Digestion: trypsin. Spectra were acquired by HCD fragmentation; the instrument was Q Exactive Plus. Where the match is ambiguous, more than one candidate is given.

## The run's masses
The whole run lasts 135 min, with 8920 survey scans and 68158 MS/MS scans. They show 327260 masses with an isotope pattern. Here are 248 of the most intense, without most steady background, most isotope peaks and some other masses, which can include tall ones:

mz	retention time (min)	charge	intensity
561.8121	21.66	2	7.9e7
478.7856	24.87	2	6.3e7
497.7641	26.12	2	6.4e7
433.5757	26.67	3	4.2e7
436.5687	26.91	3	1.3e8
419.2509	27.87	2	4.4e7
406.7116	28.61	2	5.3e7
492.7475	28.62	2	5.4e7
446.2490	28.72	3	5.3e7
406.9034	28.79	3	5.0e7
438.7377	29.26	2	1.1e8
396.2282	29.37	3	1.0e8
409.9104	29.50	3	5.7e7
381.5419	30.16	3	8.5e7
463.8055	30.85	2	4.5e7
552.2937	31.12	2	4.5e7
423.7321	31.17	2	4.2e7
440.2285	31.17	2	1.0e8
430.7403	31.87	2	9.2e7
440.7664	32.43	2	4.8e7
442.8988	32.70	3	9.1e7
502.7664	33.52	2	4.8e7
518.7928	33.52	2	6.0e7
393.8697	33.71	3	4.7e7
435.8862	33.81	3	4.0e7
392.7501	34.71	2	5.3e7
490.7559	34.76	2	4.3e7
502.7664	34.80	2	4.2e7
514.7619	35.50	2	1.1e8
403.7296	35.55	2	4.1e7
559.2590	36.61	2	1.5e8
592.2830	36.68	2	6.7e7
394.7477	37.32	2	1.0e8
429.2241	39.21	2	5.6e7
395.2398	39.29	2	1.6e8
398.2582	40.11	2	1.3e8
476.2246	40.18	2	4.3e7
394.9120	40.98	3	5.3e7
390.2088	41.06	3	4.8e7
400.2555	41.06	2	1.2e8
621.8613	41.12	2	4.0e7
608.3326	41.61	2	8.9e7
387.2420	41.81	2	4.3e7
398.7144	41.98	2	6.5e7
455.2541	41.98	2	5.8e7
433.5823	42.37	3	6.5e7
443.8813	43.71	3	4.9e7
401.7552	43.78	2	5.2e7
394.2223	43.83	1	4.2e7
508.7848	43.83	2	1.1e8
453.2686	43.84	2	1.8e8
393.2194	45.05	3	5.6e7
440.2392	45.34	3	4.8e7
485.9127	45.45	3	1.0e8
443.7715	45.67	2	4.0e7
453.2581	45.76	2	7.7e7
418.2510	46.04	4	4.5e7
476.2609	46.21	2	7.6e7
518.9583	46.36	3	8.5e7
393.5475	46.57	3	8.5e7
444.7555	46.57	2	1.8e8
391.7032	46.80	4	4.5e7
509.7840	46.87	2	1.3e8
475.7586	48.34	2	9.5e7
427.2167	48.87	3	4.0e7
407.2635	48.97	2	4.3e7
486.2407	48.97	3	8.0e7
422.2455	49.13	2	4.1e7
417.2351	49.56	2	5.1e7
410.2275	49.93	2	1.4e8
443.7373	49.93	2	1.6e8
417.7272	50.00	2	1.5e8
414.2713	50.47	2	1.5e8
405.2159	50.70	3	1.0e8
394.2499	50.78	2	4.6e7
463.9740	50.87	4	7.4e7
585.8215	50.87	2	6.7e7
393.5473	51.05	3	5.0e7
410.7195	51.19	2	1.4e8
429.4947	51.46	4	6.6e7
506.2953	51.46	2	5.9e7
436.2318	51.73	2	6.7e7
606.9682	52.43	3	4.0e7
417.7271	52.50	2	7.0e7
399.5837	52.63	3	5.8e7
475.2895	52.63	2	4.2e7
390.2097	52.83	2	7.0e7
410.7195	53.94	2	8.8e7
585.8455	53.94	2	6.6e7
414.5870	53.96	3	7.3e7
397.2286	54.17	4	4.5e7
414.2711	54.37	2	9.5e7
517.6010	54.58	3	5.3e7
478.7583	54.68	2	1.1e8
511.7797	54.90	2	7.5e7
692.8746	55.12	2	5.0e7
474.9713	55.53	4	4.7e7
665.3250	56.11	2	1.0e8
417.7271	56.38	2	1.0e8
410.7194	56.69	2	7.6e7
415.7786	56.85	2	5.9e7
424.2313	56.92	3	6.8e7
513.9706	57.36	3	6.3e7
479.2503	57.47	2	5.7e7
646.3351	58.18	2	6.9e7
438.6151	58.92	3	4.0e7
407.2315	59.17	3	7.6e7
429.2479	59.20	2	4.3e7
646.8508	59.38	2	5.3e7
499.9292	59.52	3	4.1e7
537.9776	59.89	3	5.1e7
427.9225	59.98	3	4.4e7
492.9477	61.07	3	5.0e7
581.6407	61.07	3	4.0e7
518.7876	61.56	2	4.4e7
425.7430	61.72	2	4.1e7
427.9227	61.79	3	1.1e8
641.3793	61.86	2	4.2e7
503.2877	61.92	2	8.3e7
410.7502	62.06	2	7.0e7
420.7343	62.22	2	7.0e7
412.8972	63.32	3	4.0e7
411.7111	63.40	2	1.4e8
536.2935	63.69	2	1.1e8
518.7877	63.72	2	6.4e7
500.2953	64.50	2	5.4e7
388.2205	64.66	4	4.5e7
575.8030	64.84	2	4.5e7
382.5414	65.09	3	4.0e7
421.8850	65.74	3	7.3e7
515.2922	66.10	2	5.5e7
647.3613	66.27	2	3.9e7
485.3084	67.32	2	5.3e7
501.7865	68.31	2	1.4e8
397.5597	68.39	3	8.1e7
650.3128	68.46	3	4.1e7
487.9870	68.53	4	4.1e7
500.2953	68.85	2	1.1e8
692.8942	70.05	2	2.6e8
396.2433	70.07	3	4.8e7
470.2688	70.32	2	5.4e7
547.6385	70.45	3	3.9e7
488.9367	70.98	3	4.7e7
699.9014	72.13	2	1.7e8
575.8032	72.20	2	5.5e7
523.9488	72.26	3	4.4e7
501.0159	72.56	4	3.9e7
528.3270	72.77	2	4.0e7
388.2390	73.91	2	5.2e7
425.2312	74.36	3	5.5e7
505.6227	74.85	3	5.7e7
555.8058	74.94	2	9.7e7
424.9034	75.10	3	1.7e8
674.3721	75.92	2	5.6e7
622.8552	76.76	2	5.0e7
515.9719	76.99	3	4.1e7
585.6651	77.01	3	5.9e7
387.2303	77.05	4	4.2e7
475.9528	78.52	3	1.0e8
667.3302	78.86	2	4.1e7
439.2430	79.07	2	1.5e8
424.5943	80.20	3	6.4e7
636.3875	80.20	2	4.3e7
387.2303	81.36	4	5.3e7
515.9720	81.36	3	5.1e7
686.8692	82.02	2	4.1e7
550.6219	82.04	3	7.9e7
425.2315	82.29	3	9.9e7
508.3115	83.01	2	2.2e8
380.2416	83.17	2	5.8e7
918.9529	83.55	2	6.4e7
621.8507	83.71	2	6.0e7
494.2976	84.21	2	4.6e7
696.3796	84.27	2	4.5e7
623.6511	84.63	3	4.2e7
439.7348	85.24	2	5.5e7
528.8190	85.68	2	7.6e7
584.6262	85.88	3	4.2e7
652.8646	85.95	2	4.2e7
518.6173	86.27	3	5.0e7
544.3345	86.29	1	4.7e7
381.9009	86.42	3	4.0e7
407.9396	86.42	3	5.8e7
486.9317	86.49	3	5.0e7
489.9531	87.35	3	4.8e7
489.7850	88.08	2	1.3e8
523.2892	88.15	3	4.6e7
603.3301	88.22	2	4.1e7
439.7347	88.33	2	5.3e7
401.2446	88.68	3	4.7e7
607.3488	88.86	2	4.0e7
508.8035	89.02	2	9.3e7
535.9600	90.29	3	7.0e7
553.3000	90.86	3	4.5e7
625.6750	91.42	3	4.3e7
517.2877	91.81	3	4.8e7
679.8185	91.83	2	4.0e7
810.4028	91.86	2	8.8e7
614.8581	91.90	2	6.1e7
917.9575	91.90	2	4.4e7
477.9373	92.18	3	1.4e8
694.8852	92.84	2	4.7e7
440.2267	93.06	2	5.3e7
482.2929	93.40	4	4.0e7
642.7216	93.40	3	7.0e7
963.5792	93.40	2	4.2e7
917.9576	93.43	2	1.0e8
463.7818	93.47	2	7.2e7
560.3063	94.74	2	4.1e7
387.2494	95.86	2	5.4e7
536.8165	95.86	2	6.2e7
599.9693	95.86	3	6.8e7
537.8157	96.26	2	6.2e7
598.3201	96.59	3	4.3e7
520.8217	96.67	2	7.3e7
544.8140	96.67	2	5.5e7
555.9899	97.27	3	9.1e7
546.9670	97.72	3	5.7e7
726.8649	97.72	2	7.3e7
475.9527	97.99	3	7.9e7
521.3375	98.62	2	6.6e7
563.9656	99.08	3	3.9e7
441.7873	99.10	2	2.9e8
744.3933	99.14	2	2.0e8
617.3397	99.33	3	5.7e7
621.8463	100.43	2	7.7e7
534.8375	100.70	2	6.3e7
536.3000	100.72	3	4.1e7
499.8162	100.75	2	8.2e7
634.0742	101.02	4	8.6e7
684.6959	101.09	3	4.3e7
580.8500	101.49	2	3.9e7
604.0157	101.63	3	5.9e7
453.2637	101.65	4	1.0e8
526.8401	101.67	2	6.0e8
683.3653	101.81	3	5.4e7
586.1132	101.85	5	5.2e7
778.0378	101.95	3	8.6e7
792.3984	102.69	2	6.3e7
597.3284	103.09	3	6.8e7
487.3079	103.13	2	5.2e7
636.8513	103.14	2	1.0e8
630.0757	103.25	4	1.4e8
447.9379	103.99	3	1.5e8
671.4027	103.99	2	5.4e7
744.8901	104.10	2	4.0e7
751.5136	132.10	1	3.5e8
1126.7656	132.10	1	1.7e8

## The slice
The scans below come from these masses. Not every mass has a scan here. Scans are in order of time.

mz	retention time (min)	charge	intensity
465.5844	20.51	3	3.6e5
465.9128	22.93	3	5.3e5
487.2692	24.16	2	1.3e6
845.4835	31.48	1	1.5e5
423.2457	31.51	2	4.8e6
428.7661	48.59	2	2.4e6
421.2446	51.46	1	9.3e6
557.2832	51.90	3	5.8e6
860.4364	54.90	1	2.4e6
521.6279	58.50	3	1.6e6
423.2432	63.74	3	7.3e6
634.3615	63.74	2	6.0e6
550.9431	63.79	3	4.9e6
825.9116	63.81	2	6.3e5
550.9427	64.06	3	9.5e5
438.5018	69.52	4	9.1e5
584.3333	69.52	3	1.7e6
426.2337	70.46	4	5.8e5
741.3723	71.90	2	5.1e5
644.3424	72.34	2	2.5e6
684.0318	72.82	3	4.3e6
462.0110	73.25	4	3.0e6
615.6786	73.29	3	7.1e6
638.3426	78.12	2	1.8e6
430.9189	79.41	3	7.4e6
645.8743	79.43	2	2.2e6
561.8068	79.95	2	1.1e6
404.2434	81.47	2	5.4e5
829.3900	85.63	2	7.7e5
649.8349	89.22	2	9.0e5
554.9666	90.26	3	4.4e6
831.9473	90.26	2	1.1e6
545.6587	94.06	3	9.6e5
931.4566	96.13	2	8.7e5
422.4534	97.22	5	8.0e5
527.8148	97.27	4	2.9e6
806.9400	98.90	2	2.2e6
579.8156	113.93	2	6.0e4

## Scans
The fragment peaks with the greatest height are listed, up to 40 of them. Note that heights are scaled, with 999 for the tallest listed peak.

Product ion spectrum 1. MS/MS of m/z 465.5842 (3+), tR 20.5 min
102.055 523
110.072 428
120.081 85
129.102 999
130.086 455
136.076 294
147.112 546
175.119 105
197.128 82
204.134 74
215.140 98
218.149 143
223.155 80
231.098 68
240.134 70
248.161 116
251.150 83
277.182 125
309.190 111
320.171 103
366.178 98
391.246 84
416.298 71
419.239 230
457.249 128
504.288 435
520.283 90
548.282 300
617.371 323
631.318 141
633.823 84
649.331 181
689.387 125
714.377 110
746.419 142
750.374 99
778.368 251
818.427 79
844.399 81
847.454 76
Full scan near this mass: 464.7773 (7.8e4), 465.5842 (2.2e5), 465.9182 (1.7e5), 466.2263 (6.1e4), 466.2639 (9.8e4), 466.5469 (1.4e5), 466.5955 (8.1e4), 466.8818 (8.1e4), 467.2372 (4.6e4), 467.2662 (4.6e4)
Peaks accounted for: [(147.112, "y1"), (504.288, "y4"), (617.371, "y5"), (309.190, "y5++"), (746.419, "y6"), (847.454, "y7"), (320.171, "b2"), (419.239, "b3"), (548.282, "b4"), (649.331, "b5"), (778.368, "b6"), (129.102, "y1-H2O"), (130.086, "y1-NH3"), (631.318, "b5-H2O"), (391.246, "a3"), (520.283, "a4"), (750.374, "a6"), (231.098, "internal ET"), (102.055, "imm(E)"), (136.076, "imm(Y)")]
First choice: RYVETEINRSK
Assignment confidence: secure

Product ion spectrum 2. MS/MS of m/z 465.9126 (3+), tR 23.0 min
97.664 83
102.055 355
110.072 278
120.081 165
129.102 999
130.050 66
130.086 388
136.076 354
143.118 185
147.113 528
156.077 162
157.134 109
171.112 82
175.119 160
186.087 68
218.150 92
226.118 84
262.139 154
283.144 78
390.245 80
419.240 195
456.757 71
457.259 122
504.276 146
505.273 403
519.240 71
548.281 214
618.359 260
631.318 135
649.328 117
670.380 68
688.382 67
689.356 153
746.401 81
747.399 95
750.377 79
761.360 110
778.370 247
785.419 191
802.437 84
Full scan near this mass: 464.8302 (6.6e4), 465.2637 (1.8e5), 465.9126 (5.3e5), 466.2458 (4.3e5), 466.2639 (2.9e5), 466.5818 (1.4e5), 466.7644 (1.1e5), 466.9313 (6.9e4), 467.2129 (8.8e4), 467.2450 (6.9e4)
Relative to scan 1, the neutral mass is about 0.99 Da heavier. Recurring here: that scan's b3, b4, b5, b6 and y1. Shifted by that mass: that scan's y4 to 505.273, y5 to 618.359, y6 to 747.399.
Peaks accounted for: [(147.113, "y1"), (390.245, "y3"), (505.273, "y4"), (618.359, "y5"), (747.399, "y6"), (419.240, "b3"), (548.281, "b4"), (649.328, "b5"), (778.370, "b6"), (129.102, "y1-H2O"), (130.086, "y1-NH3"), (631.318, "b5-H2O"), (750.377, "a6"), (102.055, "imm(E)"), (136.076, "imm(Y)")]
First choice: RYVETEIN[Deamidated]RSK
Assignment confidence: secure

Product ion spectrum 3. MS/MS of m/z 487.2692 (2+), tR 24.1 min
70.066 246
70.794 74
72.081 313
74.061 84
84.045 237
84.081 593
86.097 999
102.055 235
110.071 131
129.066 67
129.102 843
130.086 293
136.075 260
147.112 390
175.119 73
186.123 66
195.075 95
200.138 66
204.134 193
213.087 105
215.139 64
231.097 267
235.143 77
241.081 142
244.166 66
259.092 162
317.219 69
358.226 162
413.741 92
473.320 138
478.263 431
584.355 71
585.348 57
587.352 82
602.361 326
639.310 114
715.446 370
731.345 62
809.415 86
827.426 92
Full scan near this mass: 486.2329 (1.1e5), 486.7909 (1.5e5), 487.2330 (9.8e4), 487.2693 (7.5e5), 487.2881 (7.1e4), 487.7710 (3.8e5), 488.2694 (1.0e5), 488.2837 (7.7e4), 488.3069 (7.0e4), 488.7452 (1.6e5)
Peaks accounted for: [(147.112, "y1"), (317.219, "y3"), (473.320, "y4"), (602.361, "y5"), (715.446, "y6"), (358.226, "y6++"), (259.092, "b2"), (827.426, "b7"), (129.102, "y1-H2O"), (130.086, "y1-NH3"), (584.355, "y5-H2O"), (413.741, "y7-H2O++"), (241.081, "b2-H2O"), (639.310, "b5-H2O"), (809.415, "b7-H2O"), (102.055, "a1"), (231.097, "a2"), (478.263, "p-H2O++"), (84.045, "imm(E-H2O)"), (84.081, "imm(K-NH3)"), (86.097, "imm(L/I)")]
First choice: EELERGLK
Assignment confidence: secure

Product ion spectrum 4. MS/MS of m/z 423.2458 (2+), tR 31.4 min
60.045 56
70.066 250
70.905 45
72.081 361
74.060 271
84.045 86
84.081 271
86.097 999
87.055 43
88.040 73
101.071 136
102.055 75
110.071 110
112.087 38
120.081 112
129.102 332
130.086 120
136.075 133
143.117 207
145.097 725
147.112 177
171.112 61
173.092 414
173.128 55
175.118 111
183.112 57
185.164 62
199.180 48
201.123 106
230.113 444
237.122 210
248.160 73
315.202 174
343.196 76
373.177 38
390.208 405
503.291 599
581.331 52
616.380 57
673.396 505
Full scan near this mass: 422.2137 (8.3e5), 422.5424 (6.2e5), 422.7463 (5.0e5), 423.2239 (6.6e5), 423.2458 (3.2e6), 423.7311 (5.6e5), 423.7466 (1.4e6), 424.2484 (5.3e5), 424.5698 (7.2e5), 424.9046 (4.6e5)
Peaks accounted for: [(175.118, "y1"), (390.208, "y4"), (503.291, "y5"), (616.380, "y6"), (673.396, "y7"), (173.092, "b2"), (230.113, "b3"), (343.196, "b4"), (74.060, "a1"), (145.097, "a2"), (315.202, "a4"), (143.117, "internal GI-CO"), (171.112, "internal GI"), (86.097, "imm(L/I)"), (112.087, "imm(R-NH3)")]
First choice: TAGIIGTGR
Assignment confidence: probable

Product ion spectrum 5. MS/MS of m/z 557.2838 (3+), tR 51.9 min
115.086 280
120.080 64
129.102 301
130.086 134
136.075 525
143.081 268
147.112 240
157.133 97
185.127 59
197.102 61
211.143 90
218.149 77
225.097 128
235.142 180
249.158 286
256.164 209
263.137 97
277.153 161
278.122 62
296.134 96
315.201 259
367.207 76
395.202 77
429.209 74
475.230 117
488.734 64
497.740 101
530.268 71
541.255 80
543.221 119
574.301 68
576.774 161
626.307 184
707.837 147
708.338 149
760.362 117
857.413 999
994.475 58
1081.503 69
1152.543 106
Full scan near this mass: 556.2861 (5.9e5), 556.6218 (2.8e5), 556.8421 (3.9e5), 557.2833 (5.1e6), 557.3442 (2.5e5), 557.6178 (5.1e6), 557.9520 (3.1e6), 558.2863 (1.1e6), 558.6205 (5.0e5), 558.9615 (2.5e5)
Peaks accounted for: [(147.112, "y1"), (218.149, "y2"), (315.201, "y3"), (475.230, "y4"), (574.301, "y5"), (760.362, "y7"), (857.413, "y8"), (429.209, "y8++"), (994.475, "y9"), (497.740, "y9++"), (1081.503, "y10"), (541.255, "y10++"), (1152.543, "y11"), (576.774, "y11++"), (626.307, "y12++"), (707.837, "y13++"), (143.081, "b2"), (256.164, "b3"), (129.102, "y1-H2O"), (130.086, "y1-NH3"), (488.734, "y9-H2O++"), (115.086, "a2"), (157.133, "internal AL-CO"), (185.127, "internal AL"), (197.102, "internal SH-CO"), (225.097, "internal SH"), (235.142, "internal YV-CO"), (249.158, "internal LY-CO"), (263.137, "internal YV"), (277.153, "internal LY"), (278.122, "internal ASH-H2O"), (296.134, "internal ASH"), (395.202, "internal VASH"), (543.221, "internal PGEVC[Carbamidomethyl]"), (136.075, "imm(Y)"), (708.338, "y13++ isotope")]
First choice: AALYVASHPGEVC[Carbamidomethyl]PAK
Assignment confidence: secure

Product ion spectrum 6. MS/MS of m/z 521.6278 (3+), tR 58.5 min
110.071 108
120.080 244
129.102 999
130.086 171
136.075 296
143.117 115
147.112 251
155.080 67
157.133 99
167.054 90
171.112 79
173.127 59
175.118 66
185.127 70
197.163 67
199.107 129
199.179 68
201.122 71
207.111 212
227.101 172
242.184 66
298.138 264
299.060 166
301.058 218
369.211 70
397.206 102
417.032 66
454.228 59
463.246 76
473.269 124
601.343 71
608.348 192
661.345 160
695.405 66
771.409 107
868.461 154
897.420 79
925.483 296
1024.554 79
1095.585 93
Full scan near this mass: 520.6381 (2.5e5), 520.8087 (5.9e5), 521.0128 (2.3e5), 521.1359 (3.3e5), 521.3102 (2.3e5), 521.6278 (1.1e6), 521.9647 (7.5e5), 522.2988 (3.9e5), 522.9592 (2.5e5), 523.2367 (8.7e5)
Peaks accounted for: [(147.112, "y1"), (608.348, "y5"), (771.409, "y6"), (868.461, "y7"), (925.483, "y8"), (463.246, "y8++"), (1024.554, "y9"), (1095.585, "y10"), (661.345, "y12++"), (242.184, "b2"), (695.405, "b7"), (129.102, "y1-H2O"), (130.086, "y1-NH3"), (298.138, "internal PEA"), (397.206, "internal PEAV"), (454.228, "internal PEAVG"), (120.080, "imm(F)"), (136.075, "imm(Y)")]
First choice: KIPEAVGPYSAFRK
Assignment confidence: secure

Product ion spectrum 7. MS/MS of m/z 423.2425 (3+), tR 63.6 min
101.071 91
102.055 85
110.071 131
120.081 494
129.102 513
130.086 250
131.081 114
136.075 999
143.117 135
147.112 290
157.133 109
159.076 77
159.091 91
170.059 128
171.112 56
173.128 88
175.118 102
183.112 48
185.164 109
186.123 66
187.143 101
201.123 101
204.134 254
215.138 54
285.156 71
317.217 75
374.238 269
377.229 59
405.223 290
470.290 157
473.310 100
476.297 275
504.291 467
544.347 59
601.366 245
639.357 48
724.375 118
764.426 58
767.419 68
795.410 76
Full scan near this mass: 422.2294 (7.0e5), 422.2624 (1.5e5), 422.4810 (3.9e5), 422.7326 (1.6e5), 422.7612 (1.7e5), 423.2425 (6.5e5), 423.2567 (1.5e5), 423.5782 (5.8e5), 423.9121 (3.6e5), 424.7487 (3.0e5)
Peaks accounted for: [(147.112, "y1"), (204.134, "y2"), (317.217, "y3"), (374.238, "y4"), (473.310, "y5"), (544.347, "y6"), (601.366, "y7"), (764.426, "y8"), (405.223, "b3"), (504.291, "b4"), (724.375, "b6"), (795.410, "b7"), (129.102, "y1-H2O"), (130.086, "y1-NH3"), (186.123, "y2-H2O"), (377.229, "a3"), (476.297, "a4"), (767.419, "a7"), (143.117, "internal AV-CO"), (171.112, "internal AV"), (285.156, "internal GAVG"), (120.081, "imm(F)"), (136.075, "imm(Y)")]
First choice: RTFVYGAVGIGK
Assignment confidence: secure

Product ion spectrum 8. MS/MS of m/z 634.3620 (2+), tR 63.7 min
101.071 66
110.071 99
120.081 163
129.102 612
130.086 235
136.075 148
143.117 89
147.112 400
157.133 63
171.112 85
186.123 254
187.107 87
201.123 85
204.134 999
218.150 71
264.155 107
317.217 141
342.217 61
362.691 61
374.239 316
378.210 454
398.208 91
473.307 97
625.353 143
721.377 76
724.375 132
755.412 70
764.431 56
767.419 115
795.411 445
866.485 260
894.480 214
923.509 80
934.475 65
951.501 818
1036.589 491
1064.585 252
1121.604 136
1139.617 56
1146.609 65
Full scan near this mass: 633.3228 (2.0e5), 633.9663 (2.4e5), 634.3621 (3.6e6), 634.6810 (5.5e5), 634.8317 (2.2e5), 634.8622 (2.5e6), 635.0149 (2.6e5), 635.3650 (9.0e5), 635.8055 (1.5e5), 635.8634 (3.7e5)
Same neutral mass as scan 7, in a different charge state and at about the same time. Recurring here: scan 7's b6, b7, y1, y2, y3, y4, y5 and y8.
Peaks accounted for: [(147.112, "y1"), (204.134, "y2"), (317.217, "y3"), (374.239, "y4"), (473.307, "y5"), (764.431, "y8"), (724.375, "b6"), (362.691, "b6++"), (795.411, "b7"), (398.208, "b7++"), (894.480, "b8"), (951.501, "b9"), (1064.585, "b10"), (1121.604, "b11"), (129.102, "y1-H2O"), (130.086, "y1-NH3"), (186.123, "y2-H2O"), (187.107, "y2-NH3"), (934.475, "b9-NH3"), (767.419, "a7"), (866.485, "a8"), (923.509, "a9"), (1036.589, "a10"), (625.353, "p-H2O++"), (143.117, "internal AV-CO"), (171.112, "internal AV"), (120.081, "imm(F)"), (136.075, "imm(Y)")]
First choice: RTFVYGAVGIGK
Assignment confidence: secure

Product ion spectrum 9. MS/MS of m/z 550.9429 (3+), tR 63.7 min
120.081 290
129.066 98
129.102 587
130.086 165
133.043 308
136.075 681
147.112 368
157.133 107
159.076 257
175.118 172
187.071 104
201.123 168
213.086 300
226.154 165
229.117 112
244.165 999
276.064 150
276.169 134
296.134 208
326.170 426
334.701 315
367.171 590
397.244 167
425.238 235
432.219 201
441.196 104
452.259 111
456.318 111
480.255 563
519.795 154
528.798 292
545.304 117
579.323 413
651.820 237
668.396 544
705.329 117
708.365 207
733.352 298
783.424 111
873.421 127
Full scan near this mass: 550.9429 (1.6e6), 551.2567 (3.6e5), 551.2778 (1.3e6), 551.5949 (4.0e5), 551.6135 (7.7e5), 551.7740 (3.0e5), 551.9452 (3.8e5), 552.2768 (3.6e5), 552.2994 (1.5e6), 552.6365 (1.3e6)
Peaks accounted for: [(147.112, "y1"), (244.165, "y2"), (456.318, "y4"), (668.396, "y6"), (334.701, "y6++"), (783.424, "y7"), (159.076, "b2"), (296.134, "b3"), (367.171, "b4"), (480.255, "b5"), (579.323, "b6"), (708.365, "b7"), (129.102, "y1-H2O"), (130.086, "y1-NH3"), (226.154, "y2-H2O"), (452.259, "a5"), (201.123, "internal VE-CO"), (213.086, "internal DP"), (229.117, "internal VE"), (276.064, "internal C[Carbamidomethyl]D"), (326.170, "internal PDL"), (425.238, "internal PDLV"), (441.196, "internal DPDL"), (133.043, "imm(C(cam))")]
First choice: ASHAIVEC[Carbamidomethyl]DPDLVPK
Assignment confidence: secure

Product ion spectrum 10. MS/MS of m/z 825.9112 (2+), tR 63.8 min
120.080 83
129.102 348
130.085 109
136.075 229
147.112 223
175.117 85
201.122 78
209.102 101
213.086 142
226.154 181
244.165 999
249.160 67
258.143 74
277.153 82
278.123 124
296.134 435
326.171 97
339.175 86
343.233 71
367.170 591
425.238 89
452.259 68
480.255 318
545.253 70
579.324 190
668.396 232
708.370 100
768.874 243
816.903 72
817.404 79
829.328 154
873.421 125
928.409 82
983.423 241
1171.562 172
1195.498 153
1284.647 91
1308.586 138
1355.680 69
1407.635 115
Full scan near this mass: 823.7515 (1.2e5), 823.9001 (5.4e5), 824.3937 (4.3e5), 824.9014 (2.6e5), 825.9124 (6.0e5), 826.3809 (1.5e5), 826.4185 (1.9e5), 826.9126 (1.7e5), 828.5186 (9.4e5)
Same neutral mass as scan 9, at another charge and at about the same time. The peaks in common include that scan's b3, b4, b5, b6, b7, y1, y2 and y6.
Peaks accounted for: [(147.112, "y1"), (244.165, "y2"), (343.233, "y3"), (668.396, "y6"), (1171.562, "y10"), (1284.647, "y11"), (1355.680, "y12"), (296.134, "b3"), (367.170, "b4"), (480.255, "b5"), (579.324, "b6"), (708.370, "b7"), (983.423, "b9"), (1195.498, "b11"), (1308.586, "b12"), (129.102, "y1-H2O"), (130.085, "y1-NH3"), (226.154, "y2-H2O"), (278.123, "b3-H2O"), (339.175, "a4"), (452.259, "a5"), (816.903, "p-H2O++"), (817.404, "p-NH3++"), (209.102, "internal HA"), (213.086, "internal DP"), (326.171, "internal PDL"), (425.238, "internal PDLV")]
First choice: ASHAIVEC[Carbamidomethyl]DPDLVPK
Assignment confidence: secure

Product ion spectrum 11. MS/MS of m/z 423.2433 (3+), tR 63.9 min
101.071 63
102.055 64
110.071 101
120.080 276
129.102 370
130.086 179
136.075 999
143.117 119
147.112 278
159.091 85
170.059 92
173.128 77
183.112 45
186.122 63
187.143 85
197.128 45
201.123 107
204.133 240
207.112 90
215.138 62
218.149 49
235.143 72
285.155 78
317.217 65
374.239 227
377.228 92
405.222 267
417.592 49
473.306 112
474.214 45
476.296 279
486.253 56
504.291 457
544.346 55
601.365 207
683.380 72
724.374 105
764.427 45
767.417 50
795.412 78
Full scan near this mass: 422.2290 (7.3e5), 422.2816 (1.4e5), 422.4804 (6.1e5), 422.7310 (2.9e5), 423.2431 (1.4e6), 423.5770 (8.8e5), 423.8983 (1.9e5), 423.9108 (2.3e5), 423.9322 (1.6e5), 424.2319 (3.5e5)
The same neutral mass as scan 8, at another charge and at about the same time. The peaks in common include that scan's b6, b7, y1, y2, y3, y4, y5 and y8.
Peaks accounted for: [(147.112, "y1"), (204.133, "y2"), (317.217, "y3"), (374.239, "y4"), (473.306, "y5"), (544.346, "y6"), (601.365, "y7"), (764.427, "y8"), (405.222, "b3"), (504.291, "b4"), (724.374, "b6"), (795.412, "b7"), (129.102, "y1-H2O"), (130.086, "y1-NH3"), (186.122, "y2-H2O"), (377.228, "a3"), (476.296, "a4"), (767.417, "a7"), (285.155, "internal GAVG"), (120.080, "imm(F)"), (136.075, "imm(Y)")]
First choice: RTFVYGAVGIGK
Assignment confidence: secure

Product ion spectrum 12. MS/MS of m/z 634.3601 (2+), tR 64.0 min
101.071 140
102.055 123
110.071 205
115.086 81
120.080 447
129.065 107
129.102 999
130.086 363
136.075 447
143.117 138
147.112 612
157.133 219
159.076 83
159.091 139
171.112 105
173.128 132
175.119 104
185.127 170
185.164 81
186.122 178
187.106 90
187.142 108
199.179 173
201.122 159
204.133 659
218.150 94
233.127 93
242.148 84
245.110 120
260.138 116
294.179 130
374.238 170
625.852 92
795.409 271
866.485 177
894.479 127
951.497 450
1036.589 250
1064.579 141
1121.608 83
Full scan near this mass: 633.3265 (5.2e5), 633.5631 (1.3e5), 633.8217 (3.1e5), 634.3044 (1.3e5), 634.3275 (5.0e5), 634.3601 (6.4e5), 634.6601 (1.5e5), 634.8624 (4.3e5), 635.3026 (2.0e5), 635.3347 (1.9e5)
The same neutral mass as scan 7, in a different charge state and at about the same time. The peaks in common include that scan's b7, y1, y2 and y4.
Peaks accounted for: [(147.112, "y1"), (204.133, "y2"), (374.238, "y4"), (795.409, "b7"), (894.479, "b8"), (951.497, "b9"), (1064.579, "b10"), (1121.608, "b11"), (129.102, "y1-H2O"), (130.086, "y1-NH3"), (186.122, "y2-H2O"), (187.106, "y2-NH3"), (866.485, "a8"), (1036.589, "a10"), (101.071, "internal GA-CO"), (129.065, "internal GA"), (143.117, "internal AV-CO"), (171.112, "internal AV"), (120.080, "imm(F)"), (136.075, "imm(Y)")]
First choice: RTFVYGAVGIGK
Assignment confidence: probable

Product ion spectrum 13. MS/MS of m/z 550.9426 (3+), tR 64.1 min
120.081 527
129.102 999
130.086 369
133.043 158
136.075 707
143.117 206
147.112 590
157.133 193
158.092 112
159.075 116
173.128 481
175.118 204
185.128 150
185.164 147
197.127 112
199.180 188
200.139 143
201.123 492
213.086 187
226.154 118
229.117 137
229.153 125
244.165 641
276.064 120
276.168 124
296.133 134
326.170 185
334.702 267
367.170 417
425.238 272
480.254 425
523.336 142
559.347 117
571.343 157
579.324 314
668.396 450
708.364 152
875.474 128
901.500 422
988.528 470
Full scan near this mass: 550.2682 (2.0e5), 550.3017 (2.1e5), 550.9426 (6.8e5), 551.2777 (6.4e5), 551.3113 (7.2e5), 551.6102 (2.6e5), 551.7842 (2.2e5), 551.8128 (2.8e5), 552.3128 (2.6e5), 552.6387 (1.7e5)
Same precursor as scan 9 and at about the same time. Shared peaks include scan 9's b4, b5, b6, b7, y1, y2, y6 and y6++.
Peaks accounted for: [(147.112, "y1"), (244.165, "y2"), (571.343, "y5"), (668.396, "y6"), (334.702, "y6++"), (159.075, "b2"), (296.133, "b3"), (367.170, "b4"), (480.254, "b5"), (579.324, "b6"), (708.364, "b7"), (129.102, "y1-H2O"), (130.086, "y1-NH3"), (226.154, "y2-H2O"), (326.170, "internal PDL"), (425.238, "internal PDLV"), (133.043, "imm(C(cam))")]
First choice: ASHAIVEC[Carbamidomethyl]DPDLVPK
Assignment confidence: secure

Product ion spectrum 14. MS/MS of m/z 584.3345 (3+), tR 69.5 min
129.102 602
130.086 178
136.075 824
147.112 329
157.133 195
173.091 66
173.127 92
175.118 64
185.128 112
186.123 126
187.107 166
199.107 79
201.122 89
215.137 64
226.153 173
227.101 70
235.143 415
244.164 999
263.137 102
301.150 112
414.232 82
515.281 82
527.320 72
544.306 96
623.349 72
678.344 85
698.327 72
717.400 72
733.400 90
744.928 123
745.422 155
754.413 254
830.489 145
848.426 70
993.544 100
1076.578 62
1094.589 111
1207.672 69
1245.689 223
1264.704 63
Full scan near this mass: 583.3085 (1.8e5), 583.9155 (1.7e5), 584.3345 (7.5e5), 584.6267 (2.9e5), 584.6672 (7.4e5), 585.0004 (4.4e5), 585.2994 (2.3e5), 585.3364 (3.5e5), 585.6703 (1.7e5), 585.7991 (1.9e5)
Peaks accounted for: [(147.112, "y1"), (244.164, "y2"), (544.306, "y5"), (744.928, "y13++"), (263.137, "b2"), (717.400, "b6"), (830.489, "b7"), (993.544, "b8"), (1094.589, "b9"), (1207.672, "b10"), (1264.704, "b11"), (754.413, "b13++"), (129.102, "y1-H2O"), (130.086, "y1-NH3"), (226.153, "y2-H2O"), (1076.578, "b9-H2O"), (235.143, "a2"), (186.123, "internal GK"), (215.137, "internal TI"), (301.150, "internal GKD"), (414.232, "internal IGKD"), (136.075, "imm(Y)")]
First choice: YVANRLLYTIGKDPK
Assignment confidence: secure

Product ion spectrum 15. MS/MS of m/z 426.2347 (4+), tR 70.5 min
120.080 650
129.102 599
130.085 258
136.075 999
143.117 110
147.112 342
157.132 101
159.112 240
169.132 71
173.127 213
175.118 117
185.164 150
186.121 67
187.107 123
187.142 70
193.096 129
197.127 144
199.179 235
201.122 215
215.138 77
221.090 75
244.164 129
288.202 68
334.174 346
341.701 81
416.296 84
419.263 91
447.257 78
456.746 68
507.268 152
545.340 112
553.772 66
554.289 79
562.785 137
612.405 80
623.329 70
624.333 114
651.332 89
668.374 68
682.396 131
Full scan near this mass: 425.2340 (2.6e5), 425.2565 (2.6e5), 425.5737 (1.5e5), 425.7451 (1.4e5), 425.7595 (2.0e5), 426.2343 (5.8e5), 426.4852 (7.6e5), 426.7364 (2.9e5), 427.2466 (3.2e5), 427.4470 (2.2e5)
Peaks accounted for: [(147.112, "y1"), (416.296, "y3"), (545.340, "y4"), (682.396, "y5"), (341.701, "y5++"), (456.746, "y7++"), (507.268, "y8++"), (334.174, "b3"), (447.257, "b4"), (129.102, "y1-H2O"), (130.085, "y1-NH3"), (562.785, "y9-H2O++"), (143.117, "a2"), (419.263, "a4"), (193.096, "internal GY-CO"), (221.090, "internal GY"), (136.075, "imm(Y)")]
First choice: LGYLLETTEHEIRK
Assignment confidence: secure

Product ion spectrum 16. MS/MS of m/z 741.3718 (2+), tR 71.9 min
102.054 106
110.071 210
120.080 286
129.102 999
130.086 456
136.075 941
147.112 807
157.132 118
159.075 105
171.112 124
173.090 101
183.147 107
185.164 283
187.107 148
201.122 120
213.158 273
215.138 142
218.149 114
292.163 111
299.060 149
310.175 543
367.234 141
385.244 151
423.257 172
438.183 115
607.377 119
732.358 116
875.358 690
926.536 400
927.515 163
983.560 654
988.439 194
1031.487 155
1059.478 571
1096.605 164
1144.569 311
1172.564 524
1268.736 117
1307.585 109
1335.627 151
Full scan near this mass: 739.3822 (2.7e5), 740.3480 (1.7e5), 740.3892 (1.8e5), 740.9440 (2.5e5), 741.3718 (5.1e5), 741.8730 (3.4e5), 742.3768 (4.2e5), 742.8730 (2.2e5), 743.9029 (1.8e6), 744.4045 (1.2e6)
Peaks accounted for: [(147.112, "y1"), (310.175, "y2"), (423.257, "y3"), (607.377, "y5"), (875.358, "b7"), (988.439, "b8"), (1059.478, "b9"), (1172.564, "b10"), (1335.627, "b11"), (129.102, "y1-H2O"), (130.086, "y1-NH3"), (1031.487, "a9"), (1144.569, "a10"), (732.358, "p-H2O++"), (102.054, "imm(E)"), (136.075, "imm(Y)")]
First choice: TQTWENDIALYK
Assignment confidence: favoured

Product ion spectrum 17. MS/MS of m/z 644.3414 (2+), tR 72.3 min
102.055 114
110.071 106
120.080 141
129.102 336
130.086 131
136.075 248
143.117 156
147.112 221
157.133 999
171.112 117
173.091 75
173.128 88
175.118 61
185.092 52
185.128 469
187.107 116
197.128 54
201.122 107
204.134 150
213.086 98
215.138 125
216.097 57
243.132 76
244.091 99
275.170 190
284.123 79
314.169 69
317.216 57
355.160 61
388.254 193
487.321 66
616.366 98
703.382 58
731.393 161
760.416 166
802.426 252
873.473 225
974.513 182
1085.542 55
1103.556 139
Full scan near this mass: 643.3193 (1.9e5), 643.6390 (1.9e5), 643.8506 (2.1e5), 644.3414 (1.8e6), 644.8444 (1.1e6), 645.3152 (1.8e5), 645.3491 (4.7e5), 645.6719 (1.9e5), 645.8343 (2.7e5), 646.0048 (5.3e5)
Peaks accounted for: [(147.112, "y1"), (204.134, "y2"), (275.170, "y3"), (388.254, "y4"), (487.321, "y5"), (616.366, "y6"), (731.393, "y7"), (802.426, "y8"), (974.513, "y10"), (1103.556, "y11"), (185.128, "b2"), (314.169, "b3"), (129.102, "y1-H2O"), (130.086, "y1-NH3"), (187.107, "y2-NH3"), (1085.542, "y11-H2O"), (157.133, "a2"), (173.091, "internal TA"), (215.138, "internal IE-CO"), (243.132, "internal IE"), (102.055, "imm(E)")]
First choice: AIETAADEVLAGK
Assignment confidence: secure

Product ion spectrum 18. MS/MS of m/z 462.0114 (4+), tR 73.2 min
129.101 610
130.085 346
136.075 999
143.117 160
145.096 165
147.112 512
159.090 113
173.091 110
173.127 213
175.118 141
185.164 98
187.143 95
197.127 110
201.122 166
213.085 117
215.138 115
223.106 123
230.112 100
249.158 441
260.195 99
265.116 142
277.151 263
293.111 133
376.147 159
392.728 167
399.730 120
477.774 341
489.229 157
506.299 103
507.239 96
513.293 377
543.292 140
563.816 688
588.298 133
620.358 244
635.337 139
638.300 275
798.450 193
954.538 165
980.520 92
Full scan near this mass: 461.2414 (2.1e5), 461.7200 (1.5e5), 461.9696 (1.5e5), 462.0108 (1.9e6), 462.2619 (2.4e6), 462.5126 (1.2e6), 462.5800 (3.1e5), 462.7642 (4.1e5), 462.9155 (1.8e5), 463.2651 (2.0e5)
Peaks accounted for: [(147.112, "y1"), (260.195, "y2"), (798.450, "y7"), (399.730, "y7++"), (954.538, "y9"), (477.774, "y9++"), (513.293, "y10++"), (563.816, "y11++"), (620.358, "y12++"), (277.151, "b2"), (507.239, "b4"), (129.101, "y1-H2O"), (130.085, "y1-NH3"), (489.229, "b4-H2O"), (588.298, "b5-H2O"), (249.158, "a2"), (145.096, "internal TA-CO"), (173.091, "internal TA"), (173.127, "internal TV-CO"), (187.143, "internal IT-CO"), (197.127, "internal IT-H2O"), (201.122, "internal TV"), (215.138, "internal IT"), (230.112, "internal TAG"), (265.116, "internal YE-CO"), (293.111, "internal YE"), (136.075, "imm(Y)")]
First choice: LYETVITAGVHRASSIK
Assignment confidence: secure

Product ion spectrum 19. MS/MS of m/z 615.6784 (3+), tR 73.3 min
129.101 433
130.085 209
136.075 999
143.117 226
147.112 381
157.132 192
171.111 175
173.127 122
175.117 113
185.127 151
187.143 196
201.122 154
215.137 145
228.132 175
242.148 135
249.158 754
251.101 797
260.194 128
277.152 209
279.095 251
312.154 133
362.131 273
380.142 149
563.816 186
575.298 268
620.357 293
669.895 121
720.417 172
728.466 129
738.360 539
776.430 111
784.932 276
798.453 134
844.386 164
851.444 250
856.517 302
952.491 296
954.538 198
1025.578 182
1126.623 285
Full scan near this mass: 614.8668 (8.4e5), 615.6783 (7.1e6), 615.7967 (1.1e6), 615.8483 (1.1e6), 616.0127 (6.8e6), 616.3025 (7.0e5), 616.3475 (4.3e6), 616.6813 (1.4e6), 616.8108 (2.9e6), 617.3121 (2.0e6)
The same neutral mass as scan 18, in a different charge state and at about the same time. Shared peaks include that scan's b2, y1, y2, y7, y9, y11++ and y12++.
Peaks accounted for: [(147.112, "y1"), (260.194, "y2"), (798.453, "y7"), (954.538, "y9"), (1025.578, "y10"), (1126.623, "y11"), (563.816, "y11++"), (620.357, "y12++"), (669.895, "y13++"), (720.417, "y14++"), (784.932, "y15++"), (277.152, "b2"), (129.101, "y1-H2O"), (130.085, "y1-NH3"), (776.430, "y15-NH3++"), (249.158, "a2"), (173.127, "internal TV-CO"), (187.143, "internal IT-CO"), (201.122, "internal TV"), (215.137, "internal IT"), (228.132, "internal AGV"), (136.075, "imm(Y)")]
First choice: LYETVITAGVHRASSIK
Assignment confidence: secure

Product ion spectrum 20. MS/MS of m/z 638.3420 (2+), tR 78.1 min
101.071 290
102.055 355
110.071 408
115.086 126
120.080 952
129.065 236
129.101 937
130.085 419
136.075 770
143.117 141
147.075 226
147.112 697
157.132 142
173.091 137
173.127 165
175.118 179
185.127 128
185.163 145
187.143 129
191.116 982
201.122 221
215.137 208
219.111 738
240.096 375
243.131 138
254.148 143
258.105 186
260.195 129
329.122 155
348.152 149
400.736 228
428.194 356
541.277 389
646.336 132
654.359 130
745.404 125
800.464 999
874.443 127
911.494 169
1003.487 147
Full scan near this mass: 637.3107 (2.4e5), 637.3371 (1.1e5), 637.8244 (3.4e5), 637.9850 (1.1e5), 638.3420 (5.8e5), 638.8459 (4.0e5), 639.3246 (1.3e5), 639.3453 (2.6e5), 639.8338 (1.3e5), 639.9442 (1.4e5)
Peaks accounted for: [(147.112, "y1"), (260.195, "y2"), (800.464, "y7"), (400.736, "y7++"), (219.111, "b2"), (348.152, "b3"), (129.101, "y1-H2O"), (130.085, "y1-NH3"), (911.494, "y8-NH3"), (191.116, "a2"), (240.096, "internal EQ-H2O"), (258.105, "internal EQ"), (428.194, "internal PAC[Carbamidomethyl]V"), (541.277, "internal PAC[Carbamidomethyl]VI"), (654.359, "internal PAC[Carbamidomethyl]VII"), (101.071, "imm(Q)"), (102.055, "imm(E)"), (120.080, "imm(F)")]
First choice: AFEQPAC[Carbamidomethyl]VIIK
Assignment confidence: secure

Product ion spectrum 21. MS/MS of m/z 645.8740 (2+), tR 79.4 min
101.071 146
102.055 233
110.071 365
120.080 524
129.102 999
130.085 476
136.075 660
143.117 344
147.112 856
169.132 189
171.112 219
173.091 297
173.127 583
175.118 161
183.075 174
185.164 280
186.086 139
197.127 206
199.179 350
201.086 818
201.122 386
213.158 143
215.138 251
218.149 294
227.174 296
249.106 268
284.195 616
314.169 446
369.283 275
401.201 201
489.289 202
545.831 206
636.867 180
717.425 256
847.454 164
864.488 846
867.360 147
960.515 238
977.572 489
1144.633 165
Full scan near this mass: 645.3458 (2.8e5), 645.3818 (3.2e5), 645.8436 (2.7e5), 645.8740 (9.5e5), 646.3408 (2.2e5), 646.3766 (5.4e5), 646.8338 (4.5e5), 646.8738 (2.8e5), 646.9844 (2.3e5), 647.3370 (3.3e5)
Peaks accounted for: [(147.112, "y1"), (218.149, "y2"), (717.425, "y6"), (864.488, "y7"), (977.572, "y8"), (489.289, "y8++"), (545.831, "y9++"), (201.086, "b2"), (314.169, "b3"), (960.515, "b8"), (1144.633, "b10"), (129.102, "y1-H2O"), (130.085, "y1-NH3"), (201.122, "y2-NH3"), (847.454, "y7-NH3"), (183.075, "b2-H2O"), (102.055, "a1"), (173.091, "a2"), (636.867, "p-H2O++"), (199.179, "internal LL-CO"), (227.174, "internal LL"), (120.080, "imm(F)")]
First choice: EALLFTRELAK
Assignment confidence: secure

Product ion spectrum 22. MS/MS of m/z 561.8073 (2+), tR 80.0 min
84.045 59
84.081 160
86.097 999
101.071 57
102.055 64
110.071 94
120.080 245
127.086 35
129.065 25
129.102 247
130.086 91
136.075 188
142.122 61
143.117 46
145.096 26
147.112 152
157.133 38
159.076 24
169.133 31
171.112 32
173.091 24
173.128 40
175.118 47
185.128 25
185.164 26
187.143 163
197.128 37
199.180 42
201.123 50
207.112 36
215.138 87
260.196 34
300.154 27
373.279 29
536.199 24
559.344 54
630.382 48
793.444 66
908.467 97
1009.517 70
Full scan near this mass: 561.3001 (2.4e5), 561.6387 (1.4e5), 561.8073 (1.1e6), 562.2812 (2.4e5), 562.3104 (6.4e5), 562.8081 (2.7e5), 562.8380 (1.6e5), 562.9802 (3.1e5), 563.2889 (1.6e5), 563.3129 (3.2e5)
Peaks accounted for: [(147.112, "y1"), (260.196, "y2"), (373.279, "y3"), (559.344, "y5"), (630.382, "y6"), (793.444, "y7"), (908.467, "y8"), (1009.517, "y9"), (215.138, "b2"), (129.102, "y1-H2O"), (130.086, "y1-NH3"), (197.128, "b2-H2O"), (187.143, "a2"), (101.071, "internal AG-CO"), (129.065, "internal AG"), (300.154, "internal GEL"), (84.045, "imm(E-H2O)"), (84.081, "imm(K-NH3)"), (86.097, "imm(L/I)"), (102.055, "imm(E)"), (136.075, "imm(Y)")]
First choice: ITDYAGELLK
Assignment confidence: secure

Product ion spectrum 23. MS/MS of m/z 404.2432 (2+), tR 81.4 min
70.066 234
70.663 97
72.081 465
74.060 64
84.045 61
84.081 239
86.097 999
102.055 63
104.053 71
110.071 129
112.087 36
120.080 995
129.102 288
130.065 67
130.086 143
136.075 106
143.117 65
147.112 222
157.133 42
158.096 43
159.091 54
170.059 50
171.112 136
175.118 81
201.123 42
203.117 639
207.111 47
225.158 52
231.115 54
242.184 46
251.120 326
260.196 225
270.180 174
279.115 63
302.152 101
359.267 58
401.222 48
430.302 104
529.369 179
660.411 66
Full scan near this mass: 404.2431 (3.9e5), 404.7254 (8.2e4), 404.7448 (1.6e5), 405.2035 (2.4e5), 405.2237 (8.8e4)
Peaks accounted for: [(147.112, "y1"), (260.196, "y2"), (359.267, "y3"), (430.302, "y4"), (529.369, "y5"), (660.411, "y6"), (279.115, "b2"), (129.102, "y1-H2O"), (130.086, "y1-NH3"), (242.184, "y2-H2O"), (251.120, "a2"), (143.117, "internal VA-CO"), (171.112, "internal VA"), (231.115, "internal MV"), (270.180, "internal VAV"), (302.152, "internal MVA"), (401.222, "internal MVAV"), (72.081, "imm(V)"), (84.081, "imm(K-NH3)"), (86.097, "imm(L/I)"), (104.053, "imm(M)"), (120.080, "imm(F)")]
First choice: FMVAVLK
Assignment confidence: probable

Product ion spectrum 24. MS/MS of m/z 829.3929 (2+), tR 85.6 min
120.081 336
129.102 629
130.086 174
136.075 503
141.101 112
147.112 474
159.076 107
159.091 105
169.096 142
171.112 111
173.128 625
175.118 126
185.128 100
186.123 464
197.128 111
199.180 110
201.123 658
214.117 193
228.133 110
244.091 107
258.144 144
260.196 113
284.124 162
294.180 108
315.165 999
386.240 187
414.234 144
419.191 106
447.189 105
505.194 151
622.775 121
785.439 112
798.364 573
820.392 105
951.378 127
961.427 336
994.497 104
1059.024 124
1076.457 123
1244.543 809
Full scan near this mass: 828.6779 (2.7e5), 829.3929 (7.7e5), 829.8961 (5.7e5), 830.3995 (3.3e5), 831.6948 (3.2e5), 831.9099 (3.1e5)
Peaks accounted for: [(147.112, "y1"), (294.180, "y2"), (798.364, "y6"), (961.427, "y7"), (1076.457, "y8"), (1244.543, "y10"), (622.775, "y10++"), (201.123, "b2"), (315.165, "b3"), (414.234, "b4"), (129.102, "y1-H2O"), (130.086, "y1-NH3"), (173.128, "a2"), (386.240, "a4"), (141.101, "internal PA-CO"), (169.096, "internal PA"), (186.123, "internal VN-CO"), (197.128, "internal VP"), (214.117, "internal VN"), (284.124, "internal PAD"), (447.189, "internal PADY"), (505.194, "internal PYED"), (120.081, "imm(F)"), (136.075, "imm(Y)")]
First choice: TVNVPADYPYEDFK
Assignment confidence: secure

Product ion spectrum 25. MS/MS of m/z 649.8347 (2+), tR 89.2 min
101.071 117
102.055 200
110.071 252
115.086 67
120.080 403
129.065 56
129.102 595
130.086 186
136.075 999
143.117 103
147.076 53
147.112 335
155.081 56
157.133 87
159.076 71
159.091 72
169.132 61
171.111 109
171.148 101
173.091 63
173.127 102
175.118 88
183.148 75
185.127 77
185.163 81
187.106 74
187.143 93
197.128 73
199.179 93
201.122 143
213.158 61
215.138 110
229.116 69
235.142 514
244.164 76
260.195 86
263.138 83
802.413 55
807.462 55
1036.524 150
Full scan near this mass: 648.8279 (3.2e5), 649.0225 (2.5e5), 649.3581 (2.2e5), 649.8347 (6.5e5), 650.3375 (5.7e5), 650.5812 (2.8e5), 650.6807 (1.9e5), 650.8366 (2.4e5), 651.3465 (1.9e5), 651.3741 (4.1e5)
Peaks accounted for: [(147.112, "y1"), (260.195, "y2"), (807.462, "y7"), (1036.524, "y9"), (263.138, "b2"), (129.102, "y1-H2O"), (130.086, "y1-NH3"), (235.142, "a2"), (155.081, "internal AT-H2O"), (173.091, "internal AT"), (201.122, "internal DI-CO"), (229.116, "internal DI"), (120.080, "imm(F)"), (136.075, "imm(Y)")]
First choice: YVDNATFDIIK
Assignment confidence: probable

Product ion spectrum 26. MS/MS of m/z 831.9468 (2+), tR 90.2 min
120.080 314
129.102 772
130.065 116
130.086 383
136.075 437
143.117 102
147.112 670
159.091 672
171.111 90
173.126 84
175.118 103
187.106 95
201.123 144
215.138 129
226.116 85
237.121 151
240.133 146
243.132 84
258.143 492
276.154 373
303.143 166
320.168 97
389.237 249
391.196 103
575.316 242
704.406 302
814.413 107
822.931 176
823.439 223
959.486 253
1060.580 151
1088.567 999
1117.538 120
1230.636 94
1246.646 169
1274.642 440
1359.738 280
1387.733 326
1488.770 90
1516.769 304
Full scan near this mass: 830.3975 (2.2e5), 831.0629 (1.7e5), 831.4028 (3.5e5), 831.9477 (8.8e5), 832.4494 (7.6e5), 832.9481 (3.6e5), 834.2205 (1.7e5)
Peaks accounted for: [(147.112, "y1"), (276.154, "y2"), (389.237, "y3"), (575.316, "y4"), (959.486, "y8"), (1117.538, "y10"), (1230.636, "y11"), (320.168, "b2"), (704.406, "b6"), (1088.567, "b10"), (1274.642, "b11"), (1387.733, "b12"), (1516.769, "b13"), (129.102, "y1-H2O"), (130.086, "y1-NH3"), (258.143, "y2-H2O"), (303.143, "b2-NH3"), (1246.646, "a11"), (1359.738, "a12"), (1488.770, "a13"), (822.931, "p-H2O++"), (173.126, "internal LS-CO"), (201.123, "internal LS"), (215.138, "internal LE-CO"), (243.132, "internal LE"), (136.075, "imm(Y)"), (159.091, "imm(W)"), (823.439, "p-H2O++ isotope")]
First choice: YRILSAPTGEWLEK
Assignment confidence: secure

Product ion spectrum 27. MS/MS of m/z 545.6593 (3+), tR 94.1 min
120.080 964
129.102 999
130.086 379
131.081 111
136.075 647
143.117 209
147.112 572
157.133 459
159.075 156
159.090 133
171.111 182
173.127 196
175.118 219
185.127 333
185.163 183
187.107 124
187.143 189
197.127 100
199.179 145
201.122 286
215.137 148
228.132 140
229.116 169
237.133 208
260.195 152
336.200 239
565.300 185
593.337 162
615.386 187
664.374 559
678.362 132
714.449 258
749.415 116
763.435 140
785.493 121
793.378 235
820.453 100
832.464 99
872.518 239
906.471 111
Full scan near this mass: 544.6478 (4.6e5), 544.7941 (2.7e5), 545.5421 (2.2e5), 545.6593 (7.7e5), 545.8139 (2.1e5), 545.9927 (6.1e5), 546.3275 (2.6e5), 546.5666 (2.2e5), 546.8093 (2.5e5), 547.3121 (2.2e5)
Peaks accounted for: [(147.112, "y1"), (260.195, "y2"), (187.143, "y3++"), (615.386, "y5"), (714.449, "y6"), (785.493, "y7"), (872.518, "y8"), (237.133, "b2"), (336.200, "b3"), (593.337, "b6"), (664.374, "b7"), (763.435, "b8"), (129.102, "y1-H2O"), (130.086, "y1-NH3"), (832.464, "b9-H2O"), (228.132, "internal GAV")]
First choice: VHVVTGAVSAVQNIIK
Assignment confidence: secure

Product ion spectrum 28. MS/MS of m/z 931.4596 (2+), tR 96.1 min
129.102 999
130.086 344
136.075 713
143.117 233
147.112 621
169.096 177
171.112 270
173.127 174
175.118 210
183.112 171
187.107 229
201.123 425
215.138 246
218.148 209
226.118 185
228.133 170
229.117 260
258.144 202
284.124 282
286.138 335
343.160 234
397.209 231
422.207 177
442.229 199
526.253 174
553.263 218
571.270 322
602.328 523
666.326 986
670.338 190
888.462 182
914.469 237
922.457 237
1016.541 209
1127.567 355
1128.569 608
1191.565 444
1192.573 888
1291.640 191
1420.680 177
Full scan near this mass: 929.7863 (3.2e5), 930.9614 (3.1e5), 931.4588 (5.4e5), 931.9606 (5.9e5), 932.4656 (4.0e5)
Peaks accounted for: [(147.112, "y1"), (422.207, "y3"), (666.326, "y5"), (1191.565, "y10"), (286.138, "b3"), (343.160, "b4"), (442.229, "b5"), (571.270, "b6"), (670.338, "b7"), (129.102, "y1-H2O"), (130.086, "y1-NH3"), (602.328, "y5-CH4SO"), (1127.567, "y10-CH4SO"), (553.263, "b6-H2O"), (258.144, "a3"), (397.209, "internal EVPA"), (526.253, "internal PAEEV"), (1128.569, "y10-CH4SO isotope"), (1192.573, "y10 isotope")]
First choice: GDLGVEVPAEEVPFM[Oxidation]QK via the M+1 peak
Assignment confidence: probable

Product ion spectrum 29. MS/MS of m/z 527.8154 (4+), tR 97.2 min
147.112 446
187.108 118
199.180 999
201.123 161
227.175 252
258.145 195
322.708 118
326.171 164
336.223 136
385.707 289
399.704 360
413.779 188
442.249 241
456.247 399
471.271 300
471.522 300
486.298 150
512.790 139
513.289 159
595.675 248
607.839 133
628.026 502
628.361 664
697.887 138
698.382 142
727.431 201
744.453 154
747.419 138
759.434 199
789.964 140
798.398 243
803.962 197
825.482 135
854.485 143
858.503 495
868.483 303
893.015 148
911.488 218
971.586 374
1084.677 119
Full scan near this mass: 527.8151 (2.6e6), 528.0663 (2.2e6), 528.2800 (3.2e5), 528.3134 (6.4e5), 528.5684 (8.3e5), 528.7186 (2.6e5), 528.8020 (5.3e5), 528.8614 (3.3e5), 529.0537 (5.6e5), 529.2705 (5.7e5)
Peaks accounted for: [(147.112, "y1"), (322.708, "y5++"), (759.434, "y6"), (858.503, "y7"), (971.586, "y8"), (486.298, "y8++"), (1084.677, "y9"), (893.015, "y14++"), (595.675, "y14+++"), (628.026, "y15+++"), (471.271, "y15++++"), (227.175, "b2"), (512.790, "b8++"), (258.145, "y2-H2O"), (199.180, "a2"), (798.398, "internal PHRYPF"), (471.522, "y15++++ isotope"), (513.289, "b8++ isotope"), (628.361, "y15+++ isotope")]
First choice: ILPHRYPFLLVDRVIEK
Assignment confidence: secure

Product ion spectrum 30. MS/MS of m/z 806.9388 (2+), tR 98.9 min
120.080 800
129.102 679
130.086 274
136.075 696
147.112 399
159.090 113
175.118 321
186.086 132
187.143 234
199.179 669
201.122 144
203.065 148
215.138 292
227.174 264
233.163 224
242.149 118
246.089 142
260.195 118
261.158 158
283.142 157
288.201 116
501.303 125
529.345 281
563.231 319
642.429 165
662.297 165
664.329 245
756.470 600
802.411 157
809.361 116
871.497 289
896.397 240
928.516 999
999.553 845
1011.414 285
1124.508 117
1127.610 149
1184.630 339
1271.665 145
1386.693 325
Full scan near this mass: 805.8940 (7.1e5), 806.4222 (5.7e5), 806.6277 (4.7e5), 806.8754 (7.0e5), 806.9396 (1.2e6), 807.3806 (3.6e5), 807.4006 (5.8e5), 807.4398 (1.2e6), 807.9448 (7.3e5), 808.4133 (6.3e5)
Peaks accounted for: [(175.118, "y1"), (288.201, "y2"), (529.345, "y5"), (642.429, "y6"), (756.470, "y7"), (871.497, "y8"), (928.516, "y9"), (999.553, "y10"), (1127.610, "y11"), (1184.630, "y12"), (1271.665, "y13"), (1386.693, "y14"), (227.174, "b2"), (1124.508, "b12-NH3"), (199.179, "a2"), (186.086, "internal GQ"), (203.065, "internal DS"), (242.149, "internal IGA")]
First choice: LLDSGQAGDNIGALLR
Assignment confidence: secure

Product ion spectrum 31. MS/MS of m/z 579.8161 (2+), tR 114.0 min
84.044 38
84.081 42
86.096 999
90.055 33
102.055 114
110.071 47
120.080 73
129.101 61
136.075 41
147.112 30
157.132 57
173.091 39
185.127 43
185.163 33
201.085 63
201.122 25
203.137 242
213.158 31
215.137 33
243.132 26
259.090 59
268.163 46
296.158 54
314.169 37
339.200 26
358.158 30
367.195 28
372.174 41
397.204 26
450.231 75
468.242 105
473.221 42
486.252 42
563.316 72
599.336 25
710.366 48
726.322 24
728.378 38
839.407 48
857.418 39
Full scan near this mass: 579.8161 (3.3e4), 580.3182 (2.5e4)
Peaks accounted for: [(90.055, "y1"), (203.137, "y2"), (201.085, "b2"), (314.169, "b3"), (486.252, "b5"), (599.336, "b6"), (728.378, "b7"), (857.418, "b8"), (185.127, "y2-H2O"), (296.158, "b3-H2O"), (367.195, "b4-H2O"), (468.242, "b5-H2O"), (710.366, "b7-H2O"), (839.407, "b8-H2O"), (102.055, "a1"), (173.091, "a2"), (185.163, "internal VL-CO"), (213.158, "internal VL"), (215.137, "internal TI"), (243.132, "internal IE"), (259.090, "internal EE"), (358.158, "internal EEV"), (372.174, "internal IEE"), (473.221, "internal TIEE"), (84.044, "imm(E-H2O)"), (86.096, "imm(L/I)")]
First choice: EALATIEEVLA
Assignment confidence: secure

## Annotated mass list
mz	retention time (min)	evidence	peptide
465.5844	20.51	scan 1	RYVETEINRSK
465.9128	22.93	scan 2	RYVETEIN[Deamidated]RSK
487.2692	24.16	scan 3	EELERGLK
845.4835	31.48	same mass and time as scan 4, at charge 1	TAGIIGTGR
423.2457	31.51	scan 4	TAGIIGTGR
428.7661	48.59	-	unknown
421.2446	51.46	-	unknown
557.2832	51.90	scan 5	AALYVASHPGEVC[Carbamidomethyl]PAK
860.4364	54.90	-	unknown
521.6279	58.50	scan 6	KIPEAVGPYSAFRK
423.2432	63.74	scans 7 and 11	RTFVYGAVGIGK
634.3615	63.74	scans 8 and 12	RTFVYGAVGIGK
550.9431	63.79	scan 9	ASHAIVEC[Carbamidomethyl]DPDLVPK
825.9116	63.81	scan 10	ASHAIVEC[Carbamidomethyl]DPDLVPK
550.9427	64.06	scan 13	ASHAIVEC[Carbamidomethyl]DPDLVPK
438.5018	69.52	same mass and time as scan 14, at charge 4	YVANRLLYTIGKDPK
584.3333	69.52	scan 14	YVANRLLYTIGKDPK
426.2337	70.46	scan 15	LGYLLETTEHEIRK
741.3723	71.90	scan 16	TQTWENDIALYK (uncertain)
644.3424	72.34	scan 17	AIETAADEVLAGK
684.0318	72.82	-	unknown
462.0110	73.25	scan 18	LYETVITAGVHRASSIK
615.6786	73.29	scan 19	LYETVITAGVHRASSIK
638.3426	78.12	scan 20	AFEQPAC[Carbamidomethyl]VIIK
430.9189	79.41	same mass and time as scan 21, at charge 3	EALLFTRELAK
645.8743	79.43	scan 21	EALLFTRELAK
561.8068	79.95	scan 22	ITDYAGELLK
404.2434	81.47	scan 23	FMVAVLK
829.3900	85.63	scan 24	TVNVPADYPYEDFK
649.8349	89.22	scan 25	YVDNATFDIIK
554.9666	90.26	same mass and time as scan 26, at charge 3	YRILSAPTGEWLEK
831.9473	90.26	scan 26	YRILSAPTGEWLEK
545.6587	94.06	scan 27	VHVVTGAVSAVQNIIK
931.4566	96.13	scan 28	GDLGVEVPAEEVPFM[Oxidation]QK via the M+1 peak
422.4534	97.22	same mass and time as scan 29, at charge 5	ILPHRYPFLLVDRVIEK
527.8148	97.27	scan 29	ILPHRYPFLLVDRVIEK
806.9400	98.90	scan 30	LLDSGQAGDNIGALLR
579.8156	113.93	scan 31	EALATIEEVLA